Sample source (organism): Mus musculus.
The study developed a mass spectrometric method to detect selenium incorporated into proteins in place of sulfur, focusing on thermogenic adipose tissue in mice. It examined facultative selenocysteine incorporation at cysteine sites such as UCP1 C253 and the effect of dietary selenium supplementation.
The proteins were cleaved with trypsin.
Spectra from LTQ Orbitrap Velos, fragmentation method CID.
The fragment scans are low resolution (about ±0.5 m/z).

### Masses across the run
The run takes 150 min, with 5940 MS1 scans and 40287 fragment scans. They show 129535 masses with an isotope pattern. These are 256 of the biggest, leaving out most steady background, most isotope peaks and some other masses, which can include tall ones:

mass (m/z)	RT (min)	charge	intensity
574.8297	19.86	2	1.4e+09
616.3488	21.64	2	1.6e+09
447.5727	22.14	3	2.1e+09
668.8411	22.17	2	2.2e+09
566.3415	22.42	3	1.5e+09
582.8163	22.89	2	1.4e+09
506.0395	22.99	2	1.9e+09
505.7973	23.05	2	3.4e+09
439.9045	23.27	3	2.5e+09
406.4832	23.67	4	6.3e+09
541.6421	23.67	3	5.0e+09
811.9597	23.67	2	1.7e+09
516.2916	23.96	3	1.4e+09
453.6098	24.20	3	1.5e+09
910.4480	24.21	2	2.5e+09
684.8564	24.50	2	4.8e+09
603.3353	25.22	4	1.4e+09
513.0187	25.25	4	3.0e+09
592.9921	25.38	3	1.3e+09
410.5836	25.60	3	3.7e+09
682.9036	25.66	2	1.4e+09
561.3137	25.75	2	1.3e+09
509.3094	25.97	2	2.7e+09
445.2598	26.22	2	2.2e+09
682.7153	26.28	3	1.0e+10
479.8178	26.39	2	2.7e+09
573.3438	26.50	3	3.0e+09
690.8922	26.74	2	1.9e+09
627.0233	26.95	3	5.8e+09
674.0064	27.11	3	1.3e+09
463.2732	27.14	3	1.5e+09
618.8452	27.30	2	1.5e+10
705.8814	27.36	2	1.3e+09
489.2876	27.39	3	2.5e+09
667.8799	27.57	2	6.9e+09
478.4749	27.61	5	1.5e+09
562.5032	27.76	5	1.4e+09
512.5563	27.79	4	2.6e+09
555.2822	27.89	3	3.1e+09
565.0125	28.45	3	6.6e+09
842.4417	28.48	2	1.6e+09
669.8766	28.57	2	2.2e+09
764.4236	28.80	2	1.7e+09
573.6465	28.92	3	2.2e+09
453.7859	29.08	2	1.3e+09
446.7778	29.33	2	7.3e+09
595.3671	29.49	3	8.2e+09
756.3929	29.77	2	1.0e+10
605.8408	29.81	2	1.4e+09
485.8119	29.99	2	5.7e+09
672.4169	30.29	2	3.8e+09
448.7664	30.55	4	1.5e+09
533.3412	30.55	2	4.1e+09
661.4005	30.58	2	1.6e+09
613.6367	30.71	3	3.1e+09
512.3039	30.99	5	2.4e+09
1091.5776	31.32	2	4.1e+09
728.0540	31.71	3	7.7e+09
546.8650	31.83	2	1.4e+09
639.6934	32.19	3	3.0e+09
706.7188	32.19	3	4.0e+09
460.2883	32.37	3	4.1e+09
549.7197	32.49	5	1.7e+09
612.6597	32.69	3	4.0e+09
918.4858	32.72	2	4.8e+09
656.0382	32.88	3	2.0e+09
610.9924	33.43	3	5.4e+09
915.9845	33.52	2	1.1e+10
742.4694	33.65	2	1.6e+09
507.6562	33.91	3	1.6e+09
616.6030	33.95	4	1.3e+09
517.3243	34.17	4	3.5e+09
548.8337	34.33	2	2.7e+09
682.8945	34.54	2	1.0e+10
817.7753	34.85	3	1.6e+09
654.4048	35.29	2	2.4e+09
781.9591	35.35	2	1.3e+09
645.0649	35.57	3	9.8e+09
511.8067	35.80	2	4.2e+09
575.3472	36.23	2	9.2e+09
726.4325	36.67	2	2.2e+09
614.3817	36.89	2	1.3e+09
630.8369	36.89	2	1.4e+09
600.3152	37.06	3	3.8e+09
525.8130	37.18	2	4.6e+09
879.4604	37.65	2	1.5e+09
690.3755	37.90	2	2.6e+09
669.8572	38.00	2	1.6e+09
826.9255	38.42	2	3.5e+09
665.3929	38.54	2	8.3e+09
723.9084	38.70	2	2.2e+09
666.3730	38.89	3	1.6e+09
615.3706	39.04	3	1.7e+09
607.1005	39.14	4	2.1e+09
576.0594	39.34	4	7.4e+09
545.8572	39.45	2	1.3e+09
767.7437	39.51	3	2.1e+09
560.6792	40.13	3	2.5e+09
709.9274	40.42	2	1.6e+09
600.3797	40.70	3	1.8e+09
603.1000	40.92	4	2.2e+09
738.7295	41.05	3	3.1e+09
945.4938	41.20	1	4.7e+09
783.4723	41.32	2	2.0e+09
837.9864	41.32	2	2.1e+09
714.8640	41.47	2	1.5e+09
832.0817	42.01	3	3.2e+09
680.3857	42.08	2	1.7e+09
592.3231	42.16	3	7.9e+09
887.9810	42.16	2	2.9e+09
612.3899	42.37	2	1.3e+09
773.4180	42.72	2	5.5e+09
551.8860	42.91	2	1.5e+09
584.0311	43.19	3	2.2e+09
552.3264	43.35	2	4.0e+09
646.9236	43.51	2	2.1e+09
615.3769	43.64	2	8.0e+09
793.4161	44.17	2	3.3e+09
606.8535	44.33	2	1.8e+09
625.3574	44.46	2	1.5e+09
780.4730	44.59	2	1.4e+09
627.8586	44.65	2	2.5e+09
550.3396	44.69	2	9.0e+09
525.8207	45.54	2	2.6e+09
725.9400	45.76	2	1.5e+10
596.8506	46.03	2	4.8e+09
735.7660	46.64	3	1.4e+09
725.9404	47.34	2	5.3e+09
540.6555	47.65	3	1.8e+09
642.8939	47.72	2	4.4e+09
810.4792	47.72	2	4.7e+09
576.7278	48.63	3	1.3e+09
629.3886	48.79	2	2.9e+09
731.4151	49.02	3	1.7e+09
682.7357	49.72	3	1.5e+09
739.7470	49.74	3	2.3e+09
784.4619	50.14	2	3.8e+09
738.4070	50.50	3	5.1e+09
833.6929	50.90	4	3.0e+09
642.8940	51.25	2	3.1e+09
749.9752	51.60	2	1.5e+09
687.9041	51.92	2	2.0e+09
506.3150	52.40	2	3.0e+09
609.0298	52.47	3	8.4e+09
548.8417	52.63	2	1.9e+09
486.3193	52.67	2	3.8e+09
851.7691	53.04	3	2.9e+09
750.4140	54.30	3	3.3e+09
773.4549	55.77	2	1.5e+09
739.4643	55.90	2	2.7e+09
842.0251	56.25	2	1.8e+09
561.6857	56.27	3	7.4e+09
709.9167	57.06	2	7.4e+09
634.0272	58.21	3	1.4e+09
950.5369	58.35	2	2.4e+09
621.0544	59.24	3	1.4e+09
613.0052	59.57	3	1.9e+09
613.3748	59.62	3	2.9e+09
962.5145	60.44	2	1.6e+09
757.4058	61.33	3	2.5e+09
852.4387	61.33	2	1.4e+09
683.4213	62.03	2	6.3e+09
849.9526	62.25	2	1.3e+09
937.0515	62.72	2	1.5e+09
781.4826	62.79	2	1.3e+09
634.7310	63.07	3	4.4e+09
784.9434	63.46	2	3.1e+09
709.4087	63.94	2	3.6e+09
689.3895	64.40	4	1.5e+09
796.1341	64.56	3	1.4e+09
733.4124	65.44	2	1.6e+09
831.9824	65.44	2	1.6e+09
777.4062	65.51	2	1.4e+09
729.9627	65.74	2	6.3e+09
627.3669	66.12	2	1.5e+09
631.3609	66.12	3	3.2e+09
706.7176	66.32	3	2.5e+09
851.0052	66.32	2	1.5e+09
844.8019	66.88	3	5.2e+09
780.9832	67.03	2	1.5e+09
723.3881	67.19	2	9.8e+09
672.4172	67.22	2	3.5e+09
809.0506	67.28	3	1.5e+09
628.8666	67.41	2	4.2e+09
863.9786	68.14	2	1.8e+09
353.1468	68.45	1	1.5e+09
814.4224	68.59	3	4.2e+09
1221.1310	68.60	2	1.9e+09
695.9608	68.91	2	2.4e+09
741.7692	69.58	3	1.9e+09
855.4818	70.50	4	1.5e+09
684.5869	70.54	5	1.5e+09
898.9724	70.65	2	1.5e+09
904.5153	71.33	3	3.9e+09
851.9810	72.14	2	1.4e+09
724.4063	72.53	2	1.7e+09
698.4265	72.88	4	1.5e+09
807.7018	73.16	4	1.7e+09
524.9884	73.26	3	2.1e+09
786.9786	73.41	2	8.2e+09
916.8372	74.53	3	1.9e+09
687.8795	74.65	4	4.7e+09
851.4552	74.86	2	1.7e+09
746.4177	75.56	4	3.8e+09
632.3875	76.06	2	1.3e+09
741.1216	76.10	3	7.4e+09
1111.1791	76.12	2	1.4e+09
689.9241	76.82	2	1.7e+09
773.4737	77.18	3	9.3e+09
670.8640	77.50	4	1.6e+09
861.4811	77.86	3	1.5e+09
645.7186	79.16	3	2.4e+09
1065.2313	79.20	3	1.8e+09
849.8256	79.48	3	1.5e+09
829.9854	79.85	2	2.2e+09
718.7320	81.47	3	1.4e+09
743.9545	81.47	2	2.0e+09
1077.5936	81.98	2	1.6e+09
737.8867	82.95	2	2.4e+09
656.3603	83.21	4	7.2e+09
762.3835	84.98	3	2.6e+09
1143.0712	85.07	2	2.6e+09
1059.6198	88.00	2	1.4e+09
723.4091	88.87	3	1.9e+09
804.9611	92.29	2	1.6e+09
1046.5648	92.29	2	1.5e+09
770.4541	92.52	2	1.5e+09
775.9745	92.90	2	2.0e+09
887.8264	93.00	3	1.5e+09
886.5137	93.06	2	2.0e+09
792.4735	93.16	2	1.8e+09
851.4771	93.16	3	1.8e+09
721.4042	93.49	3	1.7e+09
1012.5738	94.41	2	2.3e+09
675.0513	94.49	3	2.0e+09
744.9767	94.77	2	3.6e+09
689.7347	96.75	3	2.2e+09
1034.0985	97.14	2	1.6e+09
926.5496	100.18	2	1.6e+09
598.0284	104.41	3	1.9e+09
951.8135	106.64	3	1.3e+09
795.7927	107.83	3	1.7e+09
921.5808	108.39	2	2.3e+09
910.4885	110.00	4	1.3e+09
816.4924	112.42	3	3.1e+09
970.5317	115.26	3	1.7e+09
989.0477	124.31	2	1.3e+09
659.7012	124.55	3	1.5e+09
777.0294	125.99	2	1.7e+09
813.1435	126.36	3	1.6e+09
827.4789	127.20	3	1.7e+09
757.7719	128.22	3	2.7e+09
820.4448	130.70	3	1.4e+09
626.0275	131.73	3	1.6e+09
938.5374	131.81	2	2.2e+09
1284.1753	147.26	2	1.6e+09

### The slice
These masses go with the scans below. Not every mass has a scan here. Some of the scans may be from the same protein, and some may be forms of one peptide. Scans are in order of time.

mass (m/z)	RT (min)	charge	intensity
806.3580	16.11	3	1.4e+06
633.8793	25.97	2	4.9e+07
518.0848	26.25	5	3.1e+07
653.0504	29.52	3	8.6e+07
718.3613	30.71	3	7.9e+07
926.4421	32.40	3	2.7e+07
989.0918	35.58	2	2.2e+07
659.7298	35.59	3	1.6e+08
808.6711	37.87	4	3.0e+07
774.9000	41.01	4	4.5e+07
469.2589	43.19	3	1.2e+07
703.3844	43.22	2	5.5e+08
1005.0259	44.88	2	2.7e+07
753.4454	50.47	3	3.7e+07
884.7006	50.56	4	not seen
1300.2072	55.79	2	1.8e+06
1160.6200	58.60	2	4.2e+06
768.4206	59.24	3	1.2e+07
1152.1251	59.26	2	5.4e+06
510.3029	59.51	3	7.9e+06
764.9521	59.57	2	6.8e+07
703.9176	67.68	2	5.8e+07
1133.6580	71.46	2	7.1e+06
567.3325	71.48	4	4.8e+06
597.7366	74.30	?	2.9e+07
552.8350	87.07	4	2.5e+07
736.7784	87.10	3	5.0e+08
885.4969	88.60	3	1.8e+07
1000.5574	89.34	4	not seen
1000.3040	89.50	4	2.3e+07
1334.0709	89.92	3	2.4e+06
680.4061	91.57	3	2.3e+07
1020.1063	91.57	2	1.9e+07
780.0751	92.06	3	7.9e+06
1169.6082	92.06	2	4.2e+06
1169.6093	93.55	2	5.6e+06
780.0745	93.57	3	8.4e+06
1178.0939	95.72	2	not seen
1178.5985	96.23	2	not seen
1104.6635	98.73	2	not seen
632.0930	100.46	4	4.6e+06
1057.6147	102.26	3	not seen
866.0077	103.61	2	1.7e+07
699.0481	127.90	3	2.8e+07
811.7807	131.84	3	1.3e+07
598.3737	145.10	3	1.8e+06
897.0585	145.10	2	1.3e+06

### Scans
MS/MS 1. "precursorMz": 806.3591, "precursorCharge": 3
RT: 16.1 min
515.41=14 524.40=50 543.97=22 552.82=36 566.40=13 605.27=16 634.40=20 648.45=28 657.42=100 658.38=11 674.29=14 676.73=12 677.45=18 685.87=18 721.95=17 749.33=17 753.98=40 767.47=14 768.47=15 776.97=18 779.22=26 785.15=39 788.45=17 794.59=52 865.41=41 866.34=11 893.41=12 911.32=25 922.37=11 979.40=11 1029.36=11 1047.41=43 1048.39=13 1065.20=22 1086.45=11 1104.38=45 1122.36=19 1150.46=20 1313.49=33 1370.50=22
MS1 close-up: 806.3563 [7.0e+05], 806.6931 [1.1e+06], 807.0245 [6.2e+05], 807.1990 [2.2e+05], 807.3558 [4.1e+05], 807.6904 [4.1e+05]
Leading candidate: [TMT6plex]-NM[Oxidation]GGPYGGGNYGPGGSGGS[Dehydrated]GGYGGR
Estimated confidence: very weak
Close rivals: [TMT6plex]-NM[Oxidation]GGPYGGGNYGPGGS[Dehydrated]GGSGGYGGR [very weak]
These differ only in where the modification sits.
Annotated peaks under the best match: 749.33 [y9+], 893.41 [y11+], 1047.41 [y13+], 524.40 [y13++], 1104.38 [y14+], 552.82 [y14++], 634.40 [y15++], 776.97 [y19++], 605.27 [b4+], 865.41 [b6+], 922.37 [b7+], 979.40 [b8+], 1150.46 [b10+], 1313.49 [b11+], 657.42 [b11++], 1370.50 [b12+], 685.87 [b12++], 1065.20 [b22++], 515.41 [y13-H2O++], 1086.45 [y14-H2O+], 676.73 [b12-H2O++], 753.98 [b14-H2O++], 674.29 [y8-H2O+ or a5+], 1029.36 [y13-H2O+ or y24-NH3++], 866.34 [b6+ 13C], 1048.39 [y13+ 13C]

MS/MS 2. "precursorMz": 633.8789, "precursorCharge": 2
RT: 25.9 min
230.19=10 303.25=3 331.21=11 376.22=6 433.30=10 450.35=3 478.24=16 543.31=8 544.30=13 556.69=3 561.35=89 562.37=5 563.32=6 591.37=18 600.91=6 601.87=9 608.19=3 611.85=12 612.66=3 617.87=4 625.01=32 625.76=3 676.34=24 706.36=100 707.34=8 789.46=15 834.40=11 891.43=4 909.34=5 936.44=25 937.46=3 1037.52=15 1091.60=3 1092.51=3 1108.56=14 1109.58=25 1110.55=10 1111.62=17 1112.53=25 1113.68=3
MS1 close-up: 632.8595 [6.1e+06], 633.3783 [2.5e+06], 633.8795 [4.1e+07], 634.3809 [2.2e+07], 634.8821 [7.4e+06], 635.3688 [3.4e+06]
Leading candidate: [TMT6plex]-TFIDQGK[TMT6plex]
Estimated confidence: very strong
Annotated peaks: 376.22 [y1+], 433.30 [y2+], 561.35 [y3+], 676.34 [y4+], 789.46 [y5+], 936.44 [y6+], 331.21 [b1+], 478.24 [b2+], 591.37 [b3+], 706.36 [b4+], 834.40 [b5+], 891.43 [b6+], 543.31 [y3-H2O+], 544.30 [y3-NH3+], 303.25 [a1+], 450.35 [a2+], 563.32 [a3+], 625.01 [precursor-H2O++], 562.37 [y3+ 13C], 707.34 [b4+ 13C], 937.46 [y6+ 13C]

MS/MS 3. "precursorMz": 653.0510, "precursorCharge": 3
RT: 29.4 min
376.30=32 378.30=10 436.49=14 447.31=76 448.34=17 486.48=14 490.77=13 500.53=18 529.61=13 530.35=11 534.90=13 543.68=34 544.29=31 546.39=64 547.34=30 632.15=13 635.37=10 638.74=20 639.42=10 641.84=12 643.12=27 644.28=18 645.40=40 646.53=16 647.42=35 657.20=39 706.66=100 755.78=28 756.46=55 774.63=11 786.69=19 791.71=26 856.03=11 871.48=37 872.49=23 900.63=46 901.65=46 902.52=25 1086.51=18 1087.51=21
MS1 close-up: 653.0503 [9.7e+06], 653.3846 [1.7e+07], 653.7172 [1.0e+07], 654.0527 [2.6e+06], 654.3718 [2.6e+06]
Leading candidate: [TMT6plex]-RPGQSPFSPEVVAK[TMT6plex]
Estimated confidence: very strong
Annotated peaks: 376.30 [y1+], 447.31 [y2+], 546.39 [y3+], 645.40 [y4+], 774.63 [y5+], 871.48 [y6+], 436.49 [y6++], 786.69 [y13++], 378.30 [b5++], 500.53 [b7++], 1086.51 [b8+], 543.68 [b8++], 657.20 [b10++], 706.66 [b11++], 755.78 [b12++], 791.71 [b13++], 534.90 [b8-H2O++], 647.42 [precursor-H2O+++], 448.34 [y2+ 13C], 547.34 [y3+ 13C], 646.53 [y4+ 13C], 872.49 [y6+ 13C]

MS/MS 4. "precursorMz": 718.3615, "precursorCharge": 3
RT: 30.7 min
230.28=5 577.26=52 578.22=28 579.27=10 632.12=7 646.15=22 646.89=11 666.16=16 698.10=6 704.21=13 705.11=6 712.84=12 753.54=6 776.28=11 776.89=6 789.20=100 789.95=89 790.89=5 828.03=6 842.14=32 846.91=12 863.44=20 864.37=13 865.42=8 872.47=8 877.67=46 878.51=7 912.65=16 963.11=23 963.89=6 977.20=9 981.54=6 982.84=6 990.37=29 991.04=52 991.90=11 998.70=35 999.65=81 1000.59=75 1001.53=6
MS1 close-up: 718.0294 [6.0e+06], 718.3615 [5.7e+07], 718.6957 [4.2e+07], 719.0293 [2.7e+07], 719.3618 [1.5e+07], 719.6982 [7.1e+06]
Leading candidate: [TMT6plex]-TMDAGC[Nethylmaleimide]K[TMT6plex]PYMAPER
Estimated confidence: strong
Annotated peaks: 863.44 [y7+], 753.54 [y10++], 789.20 [y11++], 577.26 [b3+], 646.15 [b7++], 776.28 [b9++], 990.37 [b13++], 864.37 [y7+ 13C]

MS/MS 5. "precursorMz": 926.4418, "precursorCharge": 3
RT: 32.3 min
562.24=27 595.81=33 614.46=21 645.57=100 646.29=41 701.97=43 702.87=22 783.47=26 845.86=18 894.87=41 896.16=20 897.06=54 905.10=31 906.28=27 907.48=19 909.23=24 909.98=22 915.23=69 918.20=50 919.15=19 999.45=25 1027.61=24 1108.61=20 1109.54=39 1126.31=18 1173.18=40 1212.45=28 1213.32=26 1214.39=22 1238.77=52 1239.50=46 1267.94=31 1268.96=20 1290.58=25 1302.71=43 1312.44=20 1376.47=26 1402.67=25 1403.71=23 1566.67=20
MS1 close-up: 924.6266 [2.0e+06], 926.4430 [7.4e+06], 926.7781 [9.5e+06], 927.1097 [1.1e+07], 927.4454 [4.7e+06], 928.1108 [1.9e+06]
Leading candidate: [TMT6plex]-TSSDLNSQQVLYSDNNGYQMQR
Estimated confidence: weak
Annotated peaks: 562.24 [y4+], 896.16 [y7+], 1212.45 [y10+], 1402.67 [b11+], 701.97 [b11++], 783.47 [b12++], 1108.61 [b18++], 1213.32 [y10+ 13C], 1403.71 [b11+ 13C]

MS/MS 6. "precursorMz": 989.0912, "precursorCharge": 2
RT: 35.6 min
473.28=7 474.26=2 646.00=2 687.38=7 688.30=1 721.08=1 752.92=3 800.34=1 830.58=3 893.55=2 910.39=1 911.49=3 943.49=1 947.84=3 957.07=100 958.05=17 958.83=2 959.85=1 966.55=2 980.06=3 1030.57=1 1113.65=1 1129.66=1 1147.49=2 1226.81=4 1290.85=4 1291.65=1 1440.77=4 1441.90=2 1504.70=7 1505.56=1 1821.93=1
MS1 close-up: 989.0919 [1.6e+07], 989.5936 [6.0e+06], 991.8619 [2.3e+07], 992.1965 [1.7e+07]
Leading candidate: [TMT6plex]-AEAADLM[Oxidation]SLK[TMT6plex]PK[TMT6plex]
Estimated confidence: very strong
Annotated peaks: 830.58 [y3+], 1290.85 [y7+], 687.38 [b5+], 800.34 [b6+], 1147.49 [b9+], 1504.70 [b10+], 752.92 [b10++], 980.06 [precursor-H2O++], 688.30 [b5+ 13C], 1505.56 [b10+ 13C]

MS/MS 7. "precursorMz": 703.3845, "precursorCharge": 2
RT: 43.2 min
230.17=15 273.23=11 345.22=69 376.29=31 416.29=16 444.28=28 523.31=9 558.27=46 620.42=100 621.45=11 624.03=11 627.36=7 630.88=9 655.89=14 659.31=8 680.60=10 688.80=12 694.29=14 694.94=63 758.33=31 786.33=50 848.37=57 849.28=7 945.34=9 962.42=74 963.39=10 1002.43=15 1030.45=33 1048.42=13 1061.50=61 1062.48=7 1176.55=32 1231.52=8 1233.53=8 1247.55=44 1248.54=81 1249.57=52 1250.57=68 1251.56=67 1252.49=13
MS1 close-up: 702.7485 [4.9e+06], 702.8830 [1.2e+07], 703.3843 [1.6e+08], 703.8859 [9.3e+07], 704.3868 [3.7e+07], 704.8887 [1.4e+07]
Leading candidate: [TMT6plex]-DVNC[Nethylmaleimide]PFK[TMT6plex]
Estimated confidence: very strong
Annotated peaks: 376.29 [y1+], 523.31 [y2+], 620.42 [y3+], 848.37 [y4+], 962.42 [y5+], 1061.50 [y6+], 345.22 [b1+], 444.28 [b2+], 558.27 [b3+], 786.33 [b4+], 1030.45 [b6+], 945.34 [y5-NH3+], 416.29 [a2+], 1002.43 [a6+], 694.29 [precursor-H2O++], 621.45 [y3+ 13C], 849.28 [y4+ 13C], 963.39 [y5+ 13C], 1062.48 [y6+ 13C]

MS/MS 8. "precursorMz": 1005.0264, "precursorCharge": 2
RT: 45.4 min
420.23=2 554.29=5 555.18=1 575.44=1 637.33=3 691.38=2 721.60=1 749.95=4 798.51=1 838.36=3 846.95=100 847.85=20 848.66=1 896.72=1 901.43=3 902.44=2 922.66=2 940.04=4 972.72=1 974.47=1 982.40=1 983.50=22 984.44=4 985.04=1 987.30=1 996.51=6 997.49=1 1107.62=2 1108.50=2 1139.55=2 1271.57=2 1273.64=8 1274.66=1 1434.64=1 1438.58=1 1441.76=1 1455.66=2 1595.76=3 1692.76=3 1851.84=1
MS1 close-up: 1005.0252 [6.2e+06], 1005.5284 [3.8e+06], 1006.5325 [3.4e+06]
Leading candidate: unassigned

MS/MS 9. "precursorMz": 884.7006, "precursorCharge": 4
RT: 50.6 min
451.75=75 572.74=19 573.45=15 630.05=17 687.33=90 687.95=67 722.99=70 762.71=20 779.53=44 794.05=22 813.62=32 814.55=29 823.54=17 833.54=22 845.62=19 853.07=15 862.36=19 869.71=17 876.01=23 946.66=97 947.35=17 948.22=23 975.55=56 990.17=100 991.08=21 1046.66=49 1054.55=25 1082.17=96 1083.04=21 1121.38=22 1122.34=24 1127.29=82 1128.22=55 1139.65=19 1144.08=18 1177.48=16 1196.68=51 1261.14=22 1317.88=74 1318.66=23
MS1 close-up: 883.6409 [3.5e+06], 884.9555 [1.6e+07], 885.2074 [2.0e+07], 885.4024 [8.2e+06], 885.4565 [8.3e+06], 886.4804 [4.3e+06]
Leading candidate: [TMT6plex]-K[TMT6plex]AEDIENDALSPEEQEEC[Nethylmaleimide]K[TMT6plex]NYLR
Estimated confidence: strong
Annotated peaks: 833.54 [y10++], 946.66 [y12++], 990.17 [y13++], 1046.66 [y14++], 1082.17 [y15++], 1139.65 [y16++], 1196.68 [y17++], 1261.14 [y18++], 1317.88 [y19++], 451.75 [b4++], 572.74 [b6++], 630.05 [b7++], 687.33 [b8++], 722.99 [b9++], 779.53 [b10++], 1121.38 [b22+++]

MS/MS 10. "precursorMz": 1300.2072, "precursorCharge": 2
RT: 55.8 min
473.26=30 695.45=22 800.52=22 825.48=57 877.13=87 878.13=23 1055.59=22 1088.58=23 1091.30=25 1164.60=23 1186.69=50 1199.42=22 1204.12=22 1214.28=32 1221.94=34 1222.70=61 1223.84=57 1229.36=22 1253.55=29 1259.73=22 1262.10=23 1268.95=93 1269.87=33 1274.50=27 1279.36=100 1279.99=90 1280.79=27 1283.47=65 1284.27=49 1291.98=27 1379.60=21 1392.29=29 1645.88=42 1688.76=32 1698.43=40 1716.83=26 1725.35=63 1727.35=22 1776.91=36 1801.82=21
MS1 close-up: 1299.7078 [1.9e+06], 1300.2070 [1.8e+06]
Leading candidate: [TMT6plex]-FN[Deamidated]GGGHINHTIFWTNLSPK[TMT6plex]
Estimated confidence: very weak
Close rivals: [TMT6plex]-EFSWSAGLTAHQRVHTGEK[TMT6plex] [very weak]
Annotated peaks under the best match: 473.26 [y2+], 1221.94 [y8+], 800.52 [b6+], 1164.60 [b9+]

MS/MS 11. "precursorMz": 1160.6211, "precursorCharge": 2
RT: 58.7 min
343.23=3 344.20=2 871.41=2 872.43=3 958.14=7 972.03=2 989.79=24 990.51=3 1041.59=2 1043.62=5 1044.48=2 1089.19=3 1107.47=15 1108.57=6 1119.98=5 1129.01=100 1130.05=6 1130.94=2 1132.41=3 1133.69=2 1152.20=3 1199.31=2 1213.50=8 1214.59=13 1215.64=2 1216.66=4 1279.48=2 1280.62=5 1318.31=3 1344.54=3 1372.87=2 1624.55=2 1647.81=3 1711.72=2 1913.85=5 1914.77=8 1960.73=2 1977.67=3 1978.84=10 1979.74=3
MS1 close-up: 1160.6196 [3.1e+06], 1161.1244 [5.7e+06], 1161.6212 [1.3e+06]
Leading candidate: [TMT6plex]-IPGISSTGVGDGGNELGM[Oxidation]GK[TMT6plex]
Estimated confidence: weak
Annotated peaks: 1107.47 [y9+], 1279.48 [y11+], 989.79 [y19++], 343.23 [b1+], 1041.59 [b9+], 1213.50 [b11+], 1960.73 [y19-NH3+], 1108.57 [y9+ 13C]

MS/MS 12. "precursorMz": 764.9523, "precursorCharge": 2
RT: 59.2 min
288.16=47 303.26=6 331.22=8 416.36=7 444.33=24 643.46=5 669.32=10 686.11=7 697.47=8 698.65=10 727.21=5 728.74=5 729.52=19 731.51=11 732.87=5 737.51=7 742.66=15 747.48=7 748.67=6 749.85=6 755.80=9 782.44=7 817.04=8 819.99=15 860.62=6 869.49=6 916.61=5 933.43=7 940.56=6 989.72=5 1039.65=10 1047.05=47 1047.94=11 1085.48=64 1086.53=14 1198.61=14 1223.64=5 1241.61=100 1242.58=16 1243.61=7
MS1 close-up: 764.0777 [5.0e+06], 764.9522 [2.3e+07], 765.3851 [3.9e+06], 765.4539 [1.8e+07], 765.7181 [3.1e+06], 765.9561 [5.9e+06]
Leading candidate: [TMT6plex]-TLPQLSAVSDIR
Estimated confidence: very strong
Annotated peaks: 288.16 [y2+], 747.48 [y7+], 1085.48 [y10+], 1198.61 [y11+], 331.22 [b1+], 444.33 [b2+], 669.32 [b4+], 782.44 [b5+], 869.49 [b6+], 940.56 [b7+], 1039.65 [b8+], 1241.61 [b10+], 1223.64 [b10-H2O+], 303.26 [a1+], 416.36 [a2+], 755.80 [precursor-H2O++], 1086.53 [y10+ 13C], 1242.58 [b10+ 13C]

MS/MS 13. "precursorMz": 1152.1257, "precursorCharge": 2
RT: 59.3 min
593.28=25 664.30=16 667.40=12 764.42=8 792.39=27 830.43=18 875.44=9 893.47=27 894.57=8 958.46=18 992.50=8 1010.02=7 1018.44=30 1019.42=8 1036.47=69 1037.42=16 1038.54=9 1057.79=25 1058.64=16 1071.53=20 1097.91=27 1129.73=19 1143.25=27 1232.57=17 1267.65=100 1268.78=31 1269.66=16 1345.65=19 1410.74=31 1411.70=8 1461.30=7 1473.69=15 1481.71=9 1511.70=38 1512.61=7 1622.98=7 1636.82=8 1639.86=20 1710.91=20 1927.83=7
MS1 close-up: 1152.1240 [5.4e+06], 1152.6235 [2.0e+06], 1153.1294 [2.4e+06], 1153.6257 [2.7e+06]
Leading candidate: [TMT6plex]-AYEAQTE[Methyl]PVLQYYQK[TMT6plex]
Estimated confidence: strong
Annotated peaks: 667.40 [y3+], 830.43 [y4+], 958.46 [y5+], 1071.53 [y6+], 1267.65 [y8+], 1410.74 [y9+], 1511.70 [y10+], 1639.86 [y11+], 1710.91 [y12+], 593.28 [b3+], 664.30 [b4+], 792.39 [b5+], 893.47 [b6+], 1036.47 [b7+], 1232.57 [b9+], 1345.65 [b10+], 1473.69 [b11+], 1636.82 [b12+], 1927.83 [b14+], 1622.98 [y11-NH3+], 875.44 [b6-H2O+], 1018.44 [b7-H2O+], 764.42 [a5+], 1143.25 [precursor-H2O++], 894.57 [b6+ 13C], 1037.42 [b7+ 13C], 1268.78 [y8+ 13C], 1411.70 [y9+ 13C], 1512.61 [y10+ 13C]

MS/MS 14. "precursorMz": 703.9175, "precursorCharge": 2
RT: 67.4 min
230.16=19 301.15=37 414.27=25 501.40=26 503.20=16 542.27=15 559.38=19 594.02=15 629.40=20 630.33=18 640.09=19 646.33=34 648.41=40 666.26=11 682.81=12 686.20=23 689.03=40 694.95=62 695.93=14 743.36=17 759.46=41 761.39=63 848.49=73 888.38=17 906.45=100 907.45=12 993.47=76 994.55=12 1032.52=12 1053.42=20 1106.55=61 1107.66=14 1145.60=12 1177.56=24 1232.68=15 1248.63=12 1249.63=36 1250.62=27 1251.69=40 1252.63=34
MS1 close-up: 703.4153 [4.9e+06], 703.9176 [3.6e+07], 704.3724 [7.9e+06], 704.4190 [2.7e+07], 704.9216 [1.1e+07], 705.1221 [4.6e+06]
Leading candidate: [TMT6plex]-ALSFLSPSLSR
Estimated confidence: very strong
Annotated peaks: 559.38 [y5+], 646.33 [y6+], 759.46 [y7+], 906.45 [y8+], 993.47 [y9+], 1106.55 [y10+], 301.15 [b1+], 414.27 [b2+], 501.40 [b3+], 648.41 [b4+], 761.39 [b5+], 848.49 [b6+], 1032.52 [b8+], 1145.60 [b9+], 1232.68 [b10+], 542.27 [y5-NH3+], 629.40 [y6-NH3+], 888.38 [y8-H2O+], 743.36 [b5-H2O+], 694.95 [precursor-H2O++], 907.45 [y8+ 13C], 994.55 [y9+ 13C], 1107.66 [y10+ 13C]

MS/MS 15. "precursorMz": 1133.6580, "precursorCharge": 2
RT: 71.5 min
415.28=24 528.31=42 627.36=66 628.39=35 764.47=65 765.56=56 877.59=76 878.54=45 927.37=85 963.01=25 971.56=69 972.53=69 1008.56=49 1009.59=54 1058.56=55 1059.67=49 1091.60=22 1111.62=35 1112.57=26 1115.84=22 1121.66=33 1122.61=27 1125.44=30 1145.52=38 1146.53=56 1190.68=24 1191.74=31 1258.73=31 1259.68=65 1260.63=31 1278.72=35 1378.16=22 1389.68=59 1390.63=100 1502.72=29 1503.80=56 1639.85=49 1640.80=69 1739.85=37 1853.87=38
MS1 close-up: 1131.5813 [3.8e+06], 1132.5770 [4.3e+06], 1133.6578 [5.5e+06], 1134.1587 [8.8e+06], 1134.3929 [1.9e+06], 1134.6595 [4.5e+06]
Leading candidate: [TMT6plex]-ANIVHLMLSSPEQIQK[TMT6plex]
Estimated confidence: very strong
Annotated peaks: 971.56 [y6+], 1058.56 [y7+], 1145.52 [y8+], 1258.73 [y9+], 1389.68 [y10+], 1502.72 [y11+], 1639.85 [y12+], 415.28 [b2+], 528.31 [b3+], 627.36 [b4+], 764.47 [b5+], 877.59 [b6+], 1008.56 [b7+], 1121.66 [b8+], 1190.68 [b9-H2O+], 1278.72 [b10-NH3+], 1503.80 [b12-H2O+], 1125.44 [precursor-NH3++], 628.39 [b4+ 13C], 878.54 [b6+ 13C], 1122.61 [b8+ 13C]

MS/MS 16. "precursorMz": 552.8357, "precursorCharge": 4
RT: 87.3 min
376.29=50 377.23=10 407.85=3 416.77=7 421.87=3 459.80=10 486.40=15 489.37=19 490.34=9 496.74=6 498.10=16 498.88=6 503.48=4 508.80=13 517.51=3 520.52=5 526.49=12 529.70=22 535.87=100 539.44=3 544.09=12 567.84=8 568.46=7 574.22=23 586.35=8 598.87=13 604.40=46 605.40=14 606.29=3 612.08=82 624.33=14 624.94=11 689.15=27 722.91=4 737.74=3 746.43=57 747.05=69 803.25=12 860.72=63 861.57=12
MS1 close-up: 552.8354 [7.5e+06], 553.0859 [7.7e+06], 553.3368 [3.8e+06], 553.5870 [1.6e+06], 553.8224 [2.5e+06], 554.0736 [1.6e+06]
Leading candidate: [TMT6plex]-K[TMT6plex]AALEYLEDIDLK[TMT6plex]
Estimated confidence: very strong
Annotated peaks: 376.29 [y1+], 489.37 [y2+], 604.40 [y3+], 416.77 [y5++], 421.87 [b4++], 486.40 [b5++], 567.84 [b6++], 624.33 [b7++], 689.15 [b8++], 746.43 [b9++], 803.25 [b10++], 860.72 [b11++], 586.35 [y3-H2O+], 377.23 [y1+ 13C], 605.40 [y3+ 13C]

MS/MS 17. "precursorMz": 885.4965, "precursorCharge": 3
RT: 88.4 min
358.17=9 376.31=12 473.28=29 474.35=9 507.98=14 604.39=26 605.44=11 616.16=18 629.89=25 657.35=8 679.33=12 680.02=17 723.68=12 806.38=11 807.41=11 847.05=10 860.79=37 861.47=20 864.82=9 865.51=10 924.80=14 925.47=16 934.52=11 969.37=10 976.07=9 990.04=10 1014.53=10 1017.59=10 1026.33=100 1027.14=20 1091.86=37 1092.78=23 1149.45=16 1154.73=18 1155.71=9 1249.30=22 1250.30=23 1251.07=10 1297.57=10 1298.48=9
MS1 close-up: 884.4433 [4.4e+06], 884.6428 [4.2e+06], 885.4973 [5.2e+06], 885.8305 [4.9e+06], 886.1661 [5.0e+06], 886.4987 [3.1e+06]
Leading candidate: [TMT6plex]-QLWK[TMT6plex]PFVSFEQSDMPK[TMT6plex]
Estimated confidence: very strong
Annotated peaks: 376.31 [y1+], 473.28 [y2+], 604.39 [y3+], 806.38 [y5+], 934.52 [y6+], 1297.57 [y9+], 1149.45 [y15++], 358.17 [b1+], 657.35 [b3+], 1014.53 [b4+], 507.98 [b4++], 629.89 [b6++], 860.79 [b10++], 925.47 [b11++], 1026.33 [b13++], 1091.86 [b14++], 474.35 [y2+ 13C], 605.44 [y3+ 13C], 1298.48 [y9+ 13C]

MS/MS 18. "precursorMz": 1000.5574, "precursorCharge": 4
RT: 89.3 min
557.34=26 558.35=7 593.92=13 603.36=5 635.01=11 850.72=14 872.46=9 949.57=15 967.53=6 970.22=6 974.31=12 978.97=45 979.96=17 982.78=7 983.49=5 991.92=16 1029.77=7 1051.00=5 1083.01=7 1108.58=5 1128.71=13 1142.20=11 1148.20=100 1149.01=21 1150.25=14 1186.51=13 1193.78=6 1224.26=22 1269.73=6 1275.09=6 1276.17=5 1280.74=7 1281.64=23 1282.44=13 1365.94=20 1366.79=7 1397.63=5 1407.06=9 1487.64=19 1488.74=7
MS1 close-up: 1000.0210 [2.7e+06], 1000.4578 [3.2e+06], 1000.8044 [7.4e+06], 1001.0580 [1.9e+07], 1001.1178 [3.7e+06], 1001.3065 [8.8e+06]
Leading candidate: [TMT6plex]-VIDPVTGK[TMT6plex]PC[Nethylmaleimide]AGTAYLESPLSEPREELK[TMT6plex]VS via the M+1 peak
Estimated confidence: strong
Annotated peaks: 593.92 [y8++], 850.72 [y13++], 1148.20 [y27+++], 1224.26 [y29+++], 557.34 [b3+], 635.01 [b8++], 1193.78 [b18++], 1407.06 [b22++], 1186.51 [y8+ or y28+++], 1365.94 [b9+ or y22++], 558.35 [b3+ 13C]

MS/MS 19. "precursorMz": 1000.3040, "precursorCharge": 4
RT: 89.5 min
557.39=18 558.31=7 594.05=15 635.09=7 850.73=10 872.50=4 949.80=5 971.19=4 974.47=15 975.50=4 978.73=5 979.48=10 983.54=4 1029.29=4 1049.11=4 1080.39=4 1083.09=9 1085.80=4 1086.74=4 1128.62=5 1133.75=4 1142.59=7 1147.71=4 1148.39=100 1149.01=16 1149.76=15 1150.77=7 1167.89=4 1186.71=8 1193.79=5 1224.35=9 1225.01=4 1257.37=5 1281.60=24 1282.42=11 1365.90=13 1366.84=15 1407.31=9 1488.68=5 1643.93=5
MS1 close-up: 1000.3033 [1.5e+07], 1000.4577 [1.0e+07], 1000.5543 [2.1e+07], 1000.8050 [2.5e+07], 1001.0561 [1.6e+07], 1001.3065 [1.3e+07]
Leading candidate: [TMT6plex]-VIDPVTGK[TMT6plex]PC[Nethylmaleimide]AGTAYLESPLSEPREELK[TMT6plex]VS
Estimated confidence: strong
Annotated peaks: 1186.71 [y8+], 594.05 [y8++], 850.73 [y13++], 1167.89 [y19++], 1049.11 [y24+++], 1148.39 [y27+++], 1224.35 [y29+++], 557.39 [b3+], 635.09 [b8++], 1029.29 [b15++], 1085.80 [b16++], 1193.79 [b18++], 1365.90 [b9+ or y22++], 558.31 [b3+ 13C]

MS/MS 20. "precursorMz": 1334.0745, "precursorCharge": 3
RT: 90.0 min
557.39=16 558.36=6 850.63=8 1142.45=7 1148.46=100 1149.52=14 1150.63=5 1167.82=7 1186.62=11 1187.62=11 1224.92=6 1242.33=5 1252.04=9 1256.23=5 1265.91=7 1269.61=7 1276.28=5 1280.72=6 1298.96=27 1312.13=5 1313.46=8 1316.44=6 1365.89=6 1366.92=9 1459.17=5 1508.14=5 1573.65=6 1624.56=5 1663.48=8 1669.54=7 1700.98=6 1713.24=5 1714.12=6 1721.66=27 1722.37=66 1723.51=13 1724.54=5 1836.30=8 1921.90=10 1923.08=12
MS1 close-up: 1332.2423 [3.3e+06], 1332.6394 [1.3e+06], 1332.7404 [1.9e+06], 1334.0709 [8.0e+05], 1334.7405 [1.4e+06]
Leading candidate: [TMT6plex]-VIDPVTGK[TMT6plex]PC[Nethylmaleimide]AGTAYLESPLSEPREELK[TMT6plex]VS via the M+2 peak
Estimated confidence: strong
Annotated peaks: 850.63 [y13++], 1167.82 [y19++], 1721.66 [y27++], 557.39 [b3+], 1722.37 [b12+], 1242.33 [b19++], 1298.96 [b20++], 1186.62 [y8+ or y28+++], 558.36 [b3+ 13C], 1723.51 [b12+ 13C]

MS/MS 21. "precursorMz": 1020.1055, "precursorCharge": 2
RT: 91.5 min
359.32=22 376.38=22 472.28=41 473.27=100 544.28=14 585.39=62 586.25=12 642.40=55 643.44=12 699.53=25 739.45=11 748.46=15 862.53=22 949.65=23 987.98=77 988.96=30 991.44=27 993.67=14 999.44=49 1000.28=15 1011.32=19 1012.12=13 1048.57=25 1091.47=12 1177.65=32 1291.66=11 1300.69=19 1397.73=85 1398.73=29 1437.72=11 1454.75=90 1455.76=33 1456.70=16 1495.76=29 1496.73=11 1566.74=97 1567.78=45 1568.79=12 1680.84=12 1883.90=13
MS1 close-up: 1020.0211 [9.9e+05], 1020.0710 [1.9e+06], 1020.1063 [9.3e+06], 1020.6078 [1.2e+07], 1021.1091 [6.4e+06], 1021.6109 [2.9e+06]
Leading candidate: [TMT6plex]-ELLGPPLVENGFAPK[TMT6plex]
Estimated confidence: very strong
Annotated peaks: 376.38 [y1+], 473.27 [y2+], 544.28 [y3+], 748.46 [y5+], 862.53 [y6+], 991.44 [y7+], 1300.69 [y10+], 1397.73 [y11+], 699.53 [y11++], 1454.75 [y12+], 1680.84 [y14+], 472.28 [b2+], 585.39 [b3+], 642.40 [b4+], 739.45 [b5+], 949.65 [b7+], 1048.57 [b8+], 1177.65 [b9+], 1291.66 [b10+], 1495.76 [b12+], 1566.74 [b13+], 1437.72 [y12-NH3+], 359.32 [b1+ or y1-NH3+], 1011.32 [precursor-H2O++], 586.25 [b3+ 13C], 643.44 [b4+ 13C], 1398.73 [y11+ 13C], 1455.76 [y12+ 13C], 1496.73 [b12+ 13C]

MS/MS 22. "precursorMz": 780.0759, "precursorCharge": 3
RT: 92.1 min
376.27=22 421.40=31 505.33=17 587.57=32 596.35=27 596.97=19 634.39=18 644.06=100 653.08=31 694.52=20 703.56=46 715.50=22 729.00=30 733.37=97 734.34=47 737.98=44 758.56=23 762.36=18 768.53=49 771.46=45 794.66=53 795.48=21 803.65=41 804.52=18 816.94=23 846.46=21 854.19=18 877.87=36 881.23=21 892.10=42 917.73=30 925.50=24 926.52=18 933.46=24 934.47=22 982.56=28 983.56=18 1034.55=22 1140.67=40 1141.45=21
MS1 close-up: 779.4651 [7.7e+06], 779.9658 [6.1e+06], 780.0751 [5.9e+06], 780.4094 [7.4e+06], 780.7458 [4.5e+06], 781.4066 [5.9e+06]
Leading candidate: [TMT6plex]-NLFEDQNTLTSIC[Nethylmaleimide]EK[TMT6plex]
Estimated confidence: strong
Annotated peaks: 376.27 [y1+], 505.33 [y2+], 846.46 [y4+], 933.46 [y5+], 1034.55 [y6+], 596.35 [b8++], 653.08 [b9++], 703.56 [b10++], 917.73 [b13++], 587.57 [b8-H2O++], 644.06 [b9-H2O++], 694.52 [b10-H2O++], 737.98 [b11-H2O++], 715.50 [b4-H2O+ or y3-H2O+], 733.37 [y3+ or b4+], 794.66 [b12-H2O++ or y11-H2O++], 803.65 [b12++ or y11++]

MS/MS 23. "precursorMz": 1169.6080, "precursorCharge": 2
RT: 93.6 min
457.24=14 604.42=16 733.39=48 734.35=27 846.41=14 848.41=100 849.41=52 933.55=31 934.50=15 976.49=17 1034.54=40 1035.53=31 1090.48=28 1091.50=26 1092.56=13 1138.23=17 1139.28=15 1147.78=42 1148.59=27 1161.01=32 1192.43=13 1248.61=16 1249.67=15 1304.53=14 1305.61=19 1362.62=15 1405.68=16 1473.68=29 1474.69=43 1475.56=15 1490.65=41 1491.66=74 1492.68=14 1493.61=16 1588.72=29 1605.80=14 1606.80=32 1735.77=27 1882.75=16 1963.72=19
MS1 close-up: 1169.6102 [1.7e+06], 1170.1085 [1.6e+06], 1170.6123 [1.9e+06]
The same neutral mass as scan 22, in a different charge state, but 2 min later. Recurring here: that scan's y4+, y5+ and y6+.
Leading candidate: [TMT6plex]-NLFEDQNTLTSIC[Nethylmaleimide]EK[TMT6plex]
Estimated confidence: very strong
Annotated peaks: 846.41 [y4+], 933.55 [y5+], 1034.54 [y6+], 1147.78 [y7+], 1248.61 [y8+], 1362.62 [y9+], 1490.65 [y10+], 457.24 [b2+], 604.42 [b3+], 848.41 [b5+], 976.49 [b6+], 1090.48 [b7+], 1304.53 [b9+], 1405.68 [b10+], 1473.68 [y10-NH3+], 1474.69 [b11-H2O+], 733.39 [y3+ or b4+], 1588.72 [y11-NH3+ or b12-NH3+], 1605.80 [y11+ or b12+], 1161.01 [precursor-H2O++], 849.41 [b5+ 13C], 934.50 [y5+ 13C], 1035.53 [y6+ 13C], 1148.59 [y7+ 13C], 1249.67 [y8+ 13C], 1475.56 [b11-H2O+ 13C]

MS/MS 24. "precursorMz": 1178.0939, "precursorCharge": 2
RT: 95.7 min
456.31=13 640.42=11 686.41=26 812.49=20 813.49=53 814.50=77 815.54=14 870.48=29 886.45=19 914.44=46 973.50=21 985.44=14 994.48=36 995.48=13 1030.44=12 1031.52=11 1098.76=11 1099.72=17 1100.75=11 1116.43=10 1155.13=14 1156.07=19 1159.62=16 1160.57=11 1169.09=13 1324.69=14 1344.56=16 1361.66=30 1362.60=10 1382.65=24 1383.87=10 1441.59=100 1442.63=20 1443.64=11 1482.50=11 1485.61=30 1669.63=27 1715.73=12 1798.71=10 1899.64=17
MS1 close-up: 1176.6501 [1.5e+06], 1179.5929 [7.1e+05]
Leading candidate: [TMT6plex]-LLTEC[Nethylmaleimide]PPMMDTEYTK[TMT6plex]
Estimated confidence: very strong
Annotated peaks: 640.42 [y3+], 870.48 [y5+], 985.44 [y6+], 1116.43 [y7+], 1344.56 [y9+], 1441.59 [y10+], 1669.63 [y11+], 1798.71 [y12+], 1899.64 [y13+], 456.31 [b2+], 686.41 [b4+], 914.44 [b5+], 1485.61 [b10+], 1715.73 [b12+], 886.45 [a5+], 1169.09 [precursor-H2O++], 1442.63 [y10+ 13C]

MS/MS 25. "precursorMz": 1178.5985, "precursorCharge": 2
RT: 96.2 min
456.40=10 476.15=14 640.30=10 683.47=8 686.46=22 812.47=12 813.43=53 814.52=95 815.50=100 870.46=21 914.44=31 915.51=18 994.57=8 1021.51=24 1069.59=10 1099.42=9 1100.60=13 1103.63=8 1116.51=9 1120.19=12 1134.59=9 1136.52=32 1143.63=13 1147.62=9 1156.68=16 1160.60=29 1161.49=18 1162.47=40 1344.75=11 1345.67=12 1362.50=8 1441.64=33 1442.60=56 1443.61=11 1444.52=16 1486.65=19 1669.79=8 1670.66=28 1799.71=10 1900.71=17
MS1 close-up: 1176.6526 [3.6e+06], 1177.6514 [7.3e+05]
Leading candidate: [TMT6plex]-LLTEC[Nethylmaleimide]PPMMDTEYTK[TMT6plex] via the M+1 peak
Estimated confidence: strong
Annotated peaks: 640.30 [y3+], 870.46 [y5+], 1116.51 [y7+], 1344.75 [y9+], 1441.64 [y10+], 1669.79 [y11+], 456.40 [b2+], 686.46 [b4+], 914.44 [b5+], 1099.42 [y7-NH3+], 994.57 [b6-NH3+], 915.51 [b5+ 13C]

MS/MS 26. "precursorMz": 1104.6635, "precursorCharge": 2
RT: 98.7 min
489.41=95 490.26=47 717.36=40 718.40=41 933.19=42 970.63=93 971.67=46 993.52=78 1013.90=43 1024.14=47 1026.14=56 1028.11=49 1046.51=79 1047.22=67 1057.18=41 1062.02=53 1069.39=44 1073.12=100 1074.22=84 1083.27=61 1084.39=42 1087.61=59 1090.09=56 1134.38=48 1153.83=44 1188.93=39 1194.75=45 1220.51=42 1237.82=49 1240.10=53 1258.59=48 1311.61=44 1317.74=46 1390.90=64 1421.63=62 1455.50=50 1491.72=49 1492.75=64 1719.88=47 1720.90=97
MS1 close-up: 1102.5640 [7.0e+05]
Leading candidate: [TMT6plex]-K[TMT6plex]AALEYLEDIDLK[TMT6plex]
Estimated confidence: strong
Annotated peaks: 489.41 [y2+], 717.36 [y4+], 1237.82 [y8+], 1491.72 [b9+], 1719.88 [b11+]

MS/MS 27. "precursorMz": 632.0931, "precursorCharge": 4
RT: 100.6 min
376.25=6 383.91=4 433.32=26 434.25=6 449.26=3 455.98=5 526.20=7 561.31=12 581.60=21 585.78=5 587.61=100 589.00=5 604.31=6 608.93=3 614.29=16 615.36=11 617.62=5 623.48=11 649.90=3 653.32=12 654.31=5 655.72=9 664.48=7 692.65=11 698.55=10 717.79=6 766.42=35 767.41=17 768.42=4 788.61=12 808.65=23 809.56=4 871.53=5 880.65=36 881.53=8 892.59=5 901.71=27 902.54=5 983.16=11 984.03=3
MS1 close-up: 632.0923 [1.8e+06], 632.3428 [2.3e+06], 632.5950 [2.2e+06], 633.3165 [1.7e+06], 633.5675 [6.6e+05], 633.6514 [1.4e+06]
Leading candidate: [TMT6plex]-FEFIPSPGNHFIWYQGK[TMT6plex]
Estimated confidence: very strong
Annotated peaks: 376.25 [y1+], 433.32 [y2+], 561.31 [y3+], 585.78 [y7++], 788.61 [y11++], 880.65 [y13++], 587.61 [y13+++], 653.32 [b3+], 766.42 [b4+], 808.65 [b12++], 901.71 [b13++], 983.16 [b14++], 434.25 [y2+ 13C], 767.41 [b4+ 13C]

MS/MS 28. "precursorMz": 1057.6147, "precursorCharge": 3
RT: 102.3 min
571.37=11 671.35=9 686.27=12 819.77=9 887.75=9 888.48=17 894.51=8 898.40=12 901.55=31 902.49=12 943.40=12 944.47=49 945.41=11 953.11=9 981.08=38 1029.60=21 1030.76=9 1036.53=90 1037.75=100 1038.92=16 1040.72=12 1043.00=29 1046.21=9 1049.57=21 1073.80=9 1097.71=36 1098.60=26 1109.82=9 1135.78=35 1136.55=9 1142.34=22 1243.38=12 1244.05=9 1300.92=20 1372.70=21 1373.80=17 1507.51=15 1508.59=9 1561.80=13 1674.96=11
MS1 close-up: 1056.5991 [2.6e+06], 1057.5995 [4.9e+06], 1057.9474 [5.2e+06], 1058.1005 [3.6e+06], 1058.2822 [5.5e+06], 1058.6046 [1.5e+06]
Leading candidate: [TMT6plex]-ILDDSDSNTSVVQK[TMT6plex]LPVPLESVK[TMT6plex]
Estimated confidence: strong
Annotated peaks: 901.55 [y6+], 1097.71 [y8+], 898.40 [y12++], 1142.34 [y17++], 1243.38 [y19++], 1300.92 [y20++], 571.37 [b3+], 686.27 [b4+], 888.48 [b6+], 981.08 [b14++], 1037.75 [b15++], 1135.78 [b17++], 902.49 [y6+ 13C]

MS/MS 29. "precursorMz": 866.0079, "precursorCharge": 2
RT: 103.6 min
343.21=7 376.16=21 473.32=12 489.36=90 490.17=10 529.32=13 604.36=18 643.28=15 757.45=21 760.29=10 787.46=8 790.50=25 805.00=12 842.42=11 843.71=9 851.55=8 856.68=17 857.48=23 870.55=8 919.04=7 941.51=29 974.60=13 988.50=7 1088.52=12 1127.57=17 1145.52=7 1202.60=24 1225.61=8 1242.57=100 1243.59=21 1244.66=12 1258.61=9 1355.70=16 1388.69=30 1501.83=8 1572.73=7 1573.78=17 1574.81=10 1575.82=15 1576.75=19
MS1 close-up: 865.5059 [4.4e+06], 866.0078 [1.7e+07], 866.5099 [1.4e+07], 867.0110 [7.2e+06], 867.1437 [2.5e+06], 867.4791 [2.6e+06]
Leading candidate: [TMT6plex]-LWNNLAWDLK[TMT6plex]
Estimated confidence: very strong
Annotated peaks: 376.16 [y1+], 489.36 [y2+], 604.36 [y3+], 790.50 [y4+], 974.60 [y6+], 1088.52 [y7+], 1202.60 [y8+], 1388.69 [y9+], 343.21 [b1+], 529.32 [b2+], 643.28 [b3+], 757.45 [b4+], 870.55 [b5+], 941.51 [b6+], 1127.57 [b7+], 1242.57 [b8+], 1355.70 [b9+], 1225.61 [b8-NH3+], 490.17 [y2+ 13C], 1243.59 [b8+ 13C]

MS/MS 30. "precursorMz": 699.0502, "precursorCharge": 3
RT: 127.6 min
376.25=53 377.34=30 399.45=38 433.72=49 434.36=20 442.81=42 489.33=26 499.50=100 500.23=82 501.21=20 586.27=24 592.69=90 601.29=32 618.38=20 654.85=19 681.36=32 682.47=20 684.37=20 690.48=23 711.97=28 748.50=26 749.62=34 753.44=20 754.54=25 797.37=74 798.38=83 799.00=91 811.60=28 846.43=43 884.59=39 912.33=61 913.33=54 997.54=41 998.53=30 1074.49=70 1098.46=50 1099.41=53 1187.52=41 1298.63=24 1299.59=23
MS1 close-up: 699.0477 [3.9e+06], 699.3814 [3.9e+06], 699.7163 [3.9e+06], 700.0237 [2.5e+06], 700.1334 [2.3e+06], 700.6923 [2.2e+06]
Leading candidate: [TMT6plex]-NQIVSLLWDPVTPC[Nethylmaleimide]R
Estimated confidence: very strong
Annotated peaks: 500.23 [y3+], 601.29 [y4+], 797.37 [y6+], 912.33 [y7+], 1098.46 [y8+], 684.37 [b4+], 884.59 [b6+], 997.54 [b7+], 499.50 [b7++], 592.69 [b8++], 1298.63 [b9+], 798.38 [b12++], 753.44 [b5-H2O+], 501.21 [y3+ 13C], 998.53 [b7+ 13C], 1299.59 [b9+ 13C]

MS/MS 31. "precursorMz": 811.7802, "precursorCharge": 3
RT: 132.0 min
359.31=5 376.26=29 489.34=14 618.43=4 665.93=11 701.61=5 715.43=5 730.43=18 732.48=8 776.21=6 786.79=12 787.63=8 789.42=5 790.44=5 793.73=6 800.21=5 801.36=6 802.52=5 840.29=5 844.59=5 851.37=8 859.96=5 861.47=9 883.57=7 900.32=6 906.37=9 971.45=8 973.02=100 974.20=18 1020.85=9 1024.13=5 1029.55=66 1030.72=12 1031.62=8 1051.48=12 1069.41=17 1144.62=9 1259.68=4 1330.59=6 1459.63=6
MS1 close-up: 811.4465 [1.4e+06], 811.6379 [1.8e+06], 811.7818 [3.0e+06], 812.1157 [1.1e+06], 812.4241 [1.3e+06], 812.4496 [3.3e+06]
Leading candidate: [TMT6plex]-EPVTLDFLDAELENEIK[TMT6plex]
Estimated confidence: very strong
Annotated peaks: 376.26 [y1+], 489.34 [y2+], 618.43 [y3+], 732.48 [y4+], 861.47 [y5+], 1144.62 [b8+], 1259.68 [b9+], 1330.59 [b10+], 665.93 [b10++], 1459.63 [b11+], 730.43 [b11++], 786.79 [b12++], 851.37 [b13++], 973.02 [b15++], 1029.55 [b16++], 715.43 [y4-NH3+], 844.59 [y5-NH3+], 1020.85 [b16-H2O++]

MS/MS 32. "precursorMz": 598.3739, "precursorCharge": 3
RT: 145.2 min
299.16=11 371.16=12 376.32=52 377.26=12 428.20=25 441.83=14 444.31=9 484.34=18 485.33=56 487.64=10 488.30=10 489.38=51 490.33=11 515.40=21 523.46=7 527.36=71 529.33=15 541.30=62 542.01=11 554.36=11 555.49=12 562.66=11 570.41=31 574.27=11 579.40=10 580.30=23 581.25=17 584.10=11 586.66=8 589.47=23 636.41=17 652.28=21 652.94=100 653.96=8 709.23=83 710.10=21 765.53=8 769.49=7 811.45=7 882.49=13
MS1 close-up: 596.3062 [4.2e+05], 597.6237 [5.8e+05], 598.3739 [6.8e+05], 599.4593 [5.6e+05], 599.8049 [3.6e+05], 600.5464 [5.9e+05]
Leading candidate: [TMT6plex]-EPSILLFQFIK[TMT6plex]
Estimated confidence: very strong
Annotated peaks: 376.32 [y1+], 489.38 [y2+], 636.41 [y3+], 769.49 [b5+], 882.49 [b6+], 441.83 [b6++], 579.40 [b8++], 652.94 [b9++], 570.41 [b8-H2O++], 428.20 [a2+], 515.40 [b7++ or a3+], 709.23 [b10++ or y10-H2O++], 377.26 [y1+ 13C], 490.33 [y2+ 13C]

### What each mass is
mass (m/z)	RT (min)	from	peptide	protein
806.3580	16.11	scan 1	[TMT6plex]-NM[Oxidation]GGPYGGGNYGPGGSGGS[Dehydrated]GGYGGR (only a guess)	Hnrnpa2b1, if the peptide is right
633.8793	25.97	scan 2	[TMT6plex]-TFIDQGK[TMT6plex]	Ak3
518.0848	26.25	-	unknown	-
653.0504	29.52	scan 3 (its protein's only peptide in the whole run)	[TMT6plex]-RPGQSPFSPEVVAK[TMT6plex]	Pusl1 (rests on one peptide)
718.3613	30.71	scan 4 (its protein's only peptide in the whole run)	[TMT6plex]-TMDAGC[Nethylmaleimide]K[TMT6plex]PYMAPER	Map2k3 (rests on one peptide)
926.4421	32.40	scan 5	[TMT6plex]-TSSDLNSQQVLYSDNNGYQMQR (uncertain)	Man2b2, if the peptide is right
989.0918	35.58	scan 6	[TMT6plex]-AEAADLM[Oxidation]SLK[TMT6plex]PK[TMT6plex]	Prxl2a
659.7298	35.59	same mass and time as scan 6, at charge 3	[TMT6plex]-AEAADLM[Oxidation]SLK[TMT6plex]PK[TMT6plex]	Prxl2a
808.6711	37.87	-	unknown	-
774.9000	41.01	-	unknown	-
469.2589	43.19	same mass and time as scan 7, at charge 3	[TMT6plex]-DVNC[Nethylmaleimide]PFK[TMT6plex]	RTRAF
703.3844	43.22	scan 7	[TMT6plex]-DVNC[Nethylmaleimide]PFK[TMT6plex]	RTRAF
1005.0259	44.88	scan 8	unknown	-
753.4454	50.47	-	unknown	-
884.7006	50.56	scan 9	[TMT6plex]-K[TMT6plex]AEDIENDALSPEEQEEC[Nethylmaleimide]K[TMT6plex]NYLR	Ranbp2
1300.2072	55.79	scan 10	[TMT6plex]-FN[Deamidated]GGGHINHTIFWTNLSPK[TMT6plex] (only a guess)	Sod2, if the peptide is right
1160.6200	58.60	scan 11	[TMT6plex]-IPGISSTGVGDGGNELGM[Oxidation]GK[TMT6plex] (uncertain)	Dglucy, if the peptide is right
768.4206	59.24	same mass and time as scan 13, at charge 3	[TMT6plex]-AYEAQTE[Methyl]PVLQYYQK[TMT6plex]	Ak3
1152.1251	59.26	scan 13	[TMT6plex]-AYEAQTE[Methyl]PVLQYYQK[TMT6plex]	Ak3
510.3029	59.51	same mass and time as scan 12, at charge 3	[TMT6plex]-TLPQLSAVSDIR	Dglucy
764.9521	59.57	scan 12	[TMT6plex]-TLPQLSAVSDIR	Dglucy
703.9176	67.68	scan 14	[TMT6plex]-ALSFLSPSLSR	Cyp4b1
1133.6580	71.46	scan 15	[TMT6plex]-ANIVHLMLSSPEQIQK[TMT6plex]	Cse1l
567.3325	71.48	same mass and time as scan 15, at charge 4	[TMT6plex]-ANIVHLMLSSPEQIQK[TMT6plex]	Cse1l
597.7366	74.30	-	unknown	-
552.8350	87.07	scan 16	[TMT6plex]-K[TMT6plex]AALEYLEDIDLK[TMT6plex]	Prxl2a
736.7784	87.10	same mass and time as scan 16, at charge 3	[TMT6plex]-K[TMT6plex]AALEYLEDIDLK[TMT6plex]	Prxl2a
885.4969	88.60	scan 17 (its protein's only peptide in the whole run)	[TMT6plex]-QLWK[TMT6plex]PFVSFEQSDMPK[TMT6plex]	Kiaa0232 (rests on one peptide)
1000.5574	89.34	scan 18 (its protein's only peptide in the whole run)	[TMT6plex]-VIDPVTGK[TMT6plex]PC[Nethylmaleimide]AGTAYLESPLSEPREELK[TMT6plex]VS via the M+1 peak	Mrps17 (rests on one peptide)
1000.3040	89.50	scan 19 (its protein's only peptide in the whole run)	[TMT6plex]-VIDPVTGK[TMT6plex]PC[Nethylmaleimide]AGTAYLESPLSEPREELK[TMT6plex]VS	Mrps17 (rests on one peptide)
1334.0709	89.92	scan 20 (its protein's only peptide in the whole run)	[TMT6plex]-VIDPVTGK[TMT6plex]PC[Nethylmaleimide]AGTAYLESPLSEPREELK[TMT6plex]VS via the M+2 peak	Mrps17 (rests on one peptide)
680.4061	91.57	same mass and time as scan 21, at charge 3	[TMT6plex]-ELLGPPLVENGFAPK[TMT6plex]	Ranbp2
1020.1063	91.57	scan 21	[TMT6plex]-ELLGPPLVENGFAPK[TMT6plex]	Ranbp2
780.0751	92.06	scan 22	[TMT6plex]-NLFEDQNTLTSIC[Nethylmaleimide]EK[TMT6plex]	Cse1l
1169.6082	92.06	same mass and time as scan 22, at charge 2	[TMT6plex]-NLFEDQNTLTSIC[Nethylmaleimide]EK[TMT6plex]	Cse1l
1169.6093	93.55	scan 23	[TMT6plex]-NLFEDQNTLTSIC[Nethylmaleimide]EK[TMT6plex]	Cse1l
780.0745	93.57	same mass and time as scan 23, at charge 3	[TMT6plex]-NLFEDQNTLTSIC[Nethylmaleimide]EK[TMT6plex]	Cse1l
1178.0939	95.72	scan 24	[TMT6plex]-LLTEC[Nethylmaleimide]PPMMDTEYTK[TMT6plex]	Cse1l
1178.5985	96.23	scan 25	[TMT6plex]-LLTEC[Nethylmaleimide]PPMMDTEYTK[TMT6plex] via the M+1 peak	Cse1l
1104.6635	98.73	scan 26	[TMT6plex]-K[TMT6plex]AALEYLEDIDLK[TMT6plex]	Prxl2a
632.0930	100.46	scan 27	[TMT6plex]-FEFIPSPGNHFIWYQGK[TMT6plex]	Bcs1l
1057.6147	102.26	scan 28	[TMT6plex]-ILDDSDSNTSVVQK[TMT6plex]LPVPLESVK[TMT6plex]	Ranbp2
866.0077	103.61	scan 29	[TMT6plex]-LWNNLAWDLK[TMT6plex]	Man2b2
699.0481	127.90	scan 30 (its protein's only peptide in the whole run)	[TMT6plex]-NQIVSLLWDPVTPC[Nethylmaleimide]R	Elp1 (rests on one peptide)
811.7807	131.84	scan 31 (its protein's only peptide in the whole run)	[TMT6plex]-EPVTLDFLDAELENEIK[TMT6plex]	Cacna2d1 (rests on one peptide)
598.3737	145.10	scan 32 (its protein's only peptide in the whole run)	[TMT6plex]-EPSILLFQFIK[TMT6plex]	Ric1 (rests on one peptide)
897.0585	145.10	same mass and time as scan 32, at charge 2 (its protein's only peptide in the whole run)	[TMT6plex]-EPSILLFQFIK[TMT6plex]	Ric1 (rests on one peptide)

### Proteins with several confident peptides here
- Scans 2 and 13: 2 peptides of GTP:AMP phosphotransferase AK3, mitochondrial (Ak3, Q9WTP7). These scans cover residues 58-64 and 175-189 of its 227 residues.
- Scans 6, 16 and 26: 2 peptides of Peroxiredoxin-like 2A (Prxl2a, Q9CYH2). These scans cover residues 32-44 and 79-90 of its 218 residues.
- Scans 9, 21 and 28: 3 peptides of E3 SUMO-protein ligase RanBP2 (Ranbp2, Q9ERU9). These scans cover residues 690-712, 721-743 and 1379-1393 of its 3053 residues.
- Scans 15, 22, 23, 24 and 25: 3 peptides of Exportin-2 (Cse1l, Q9ERK4). These scans cover residues 94-109, 332-346 and 849-863 of its 971 residues.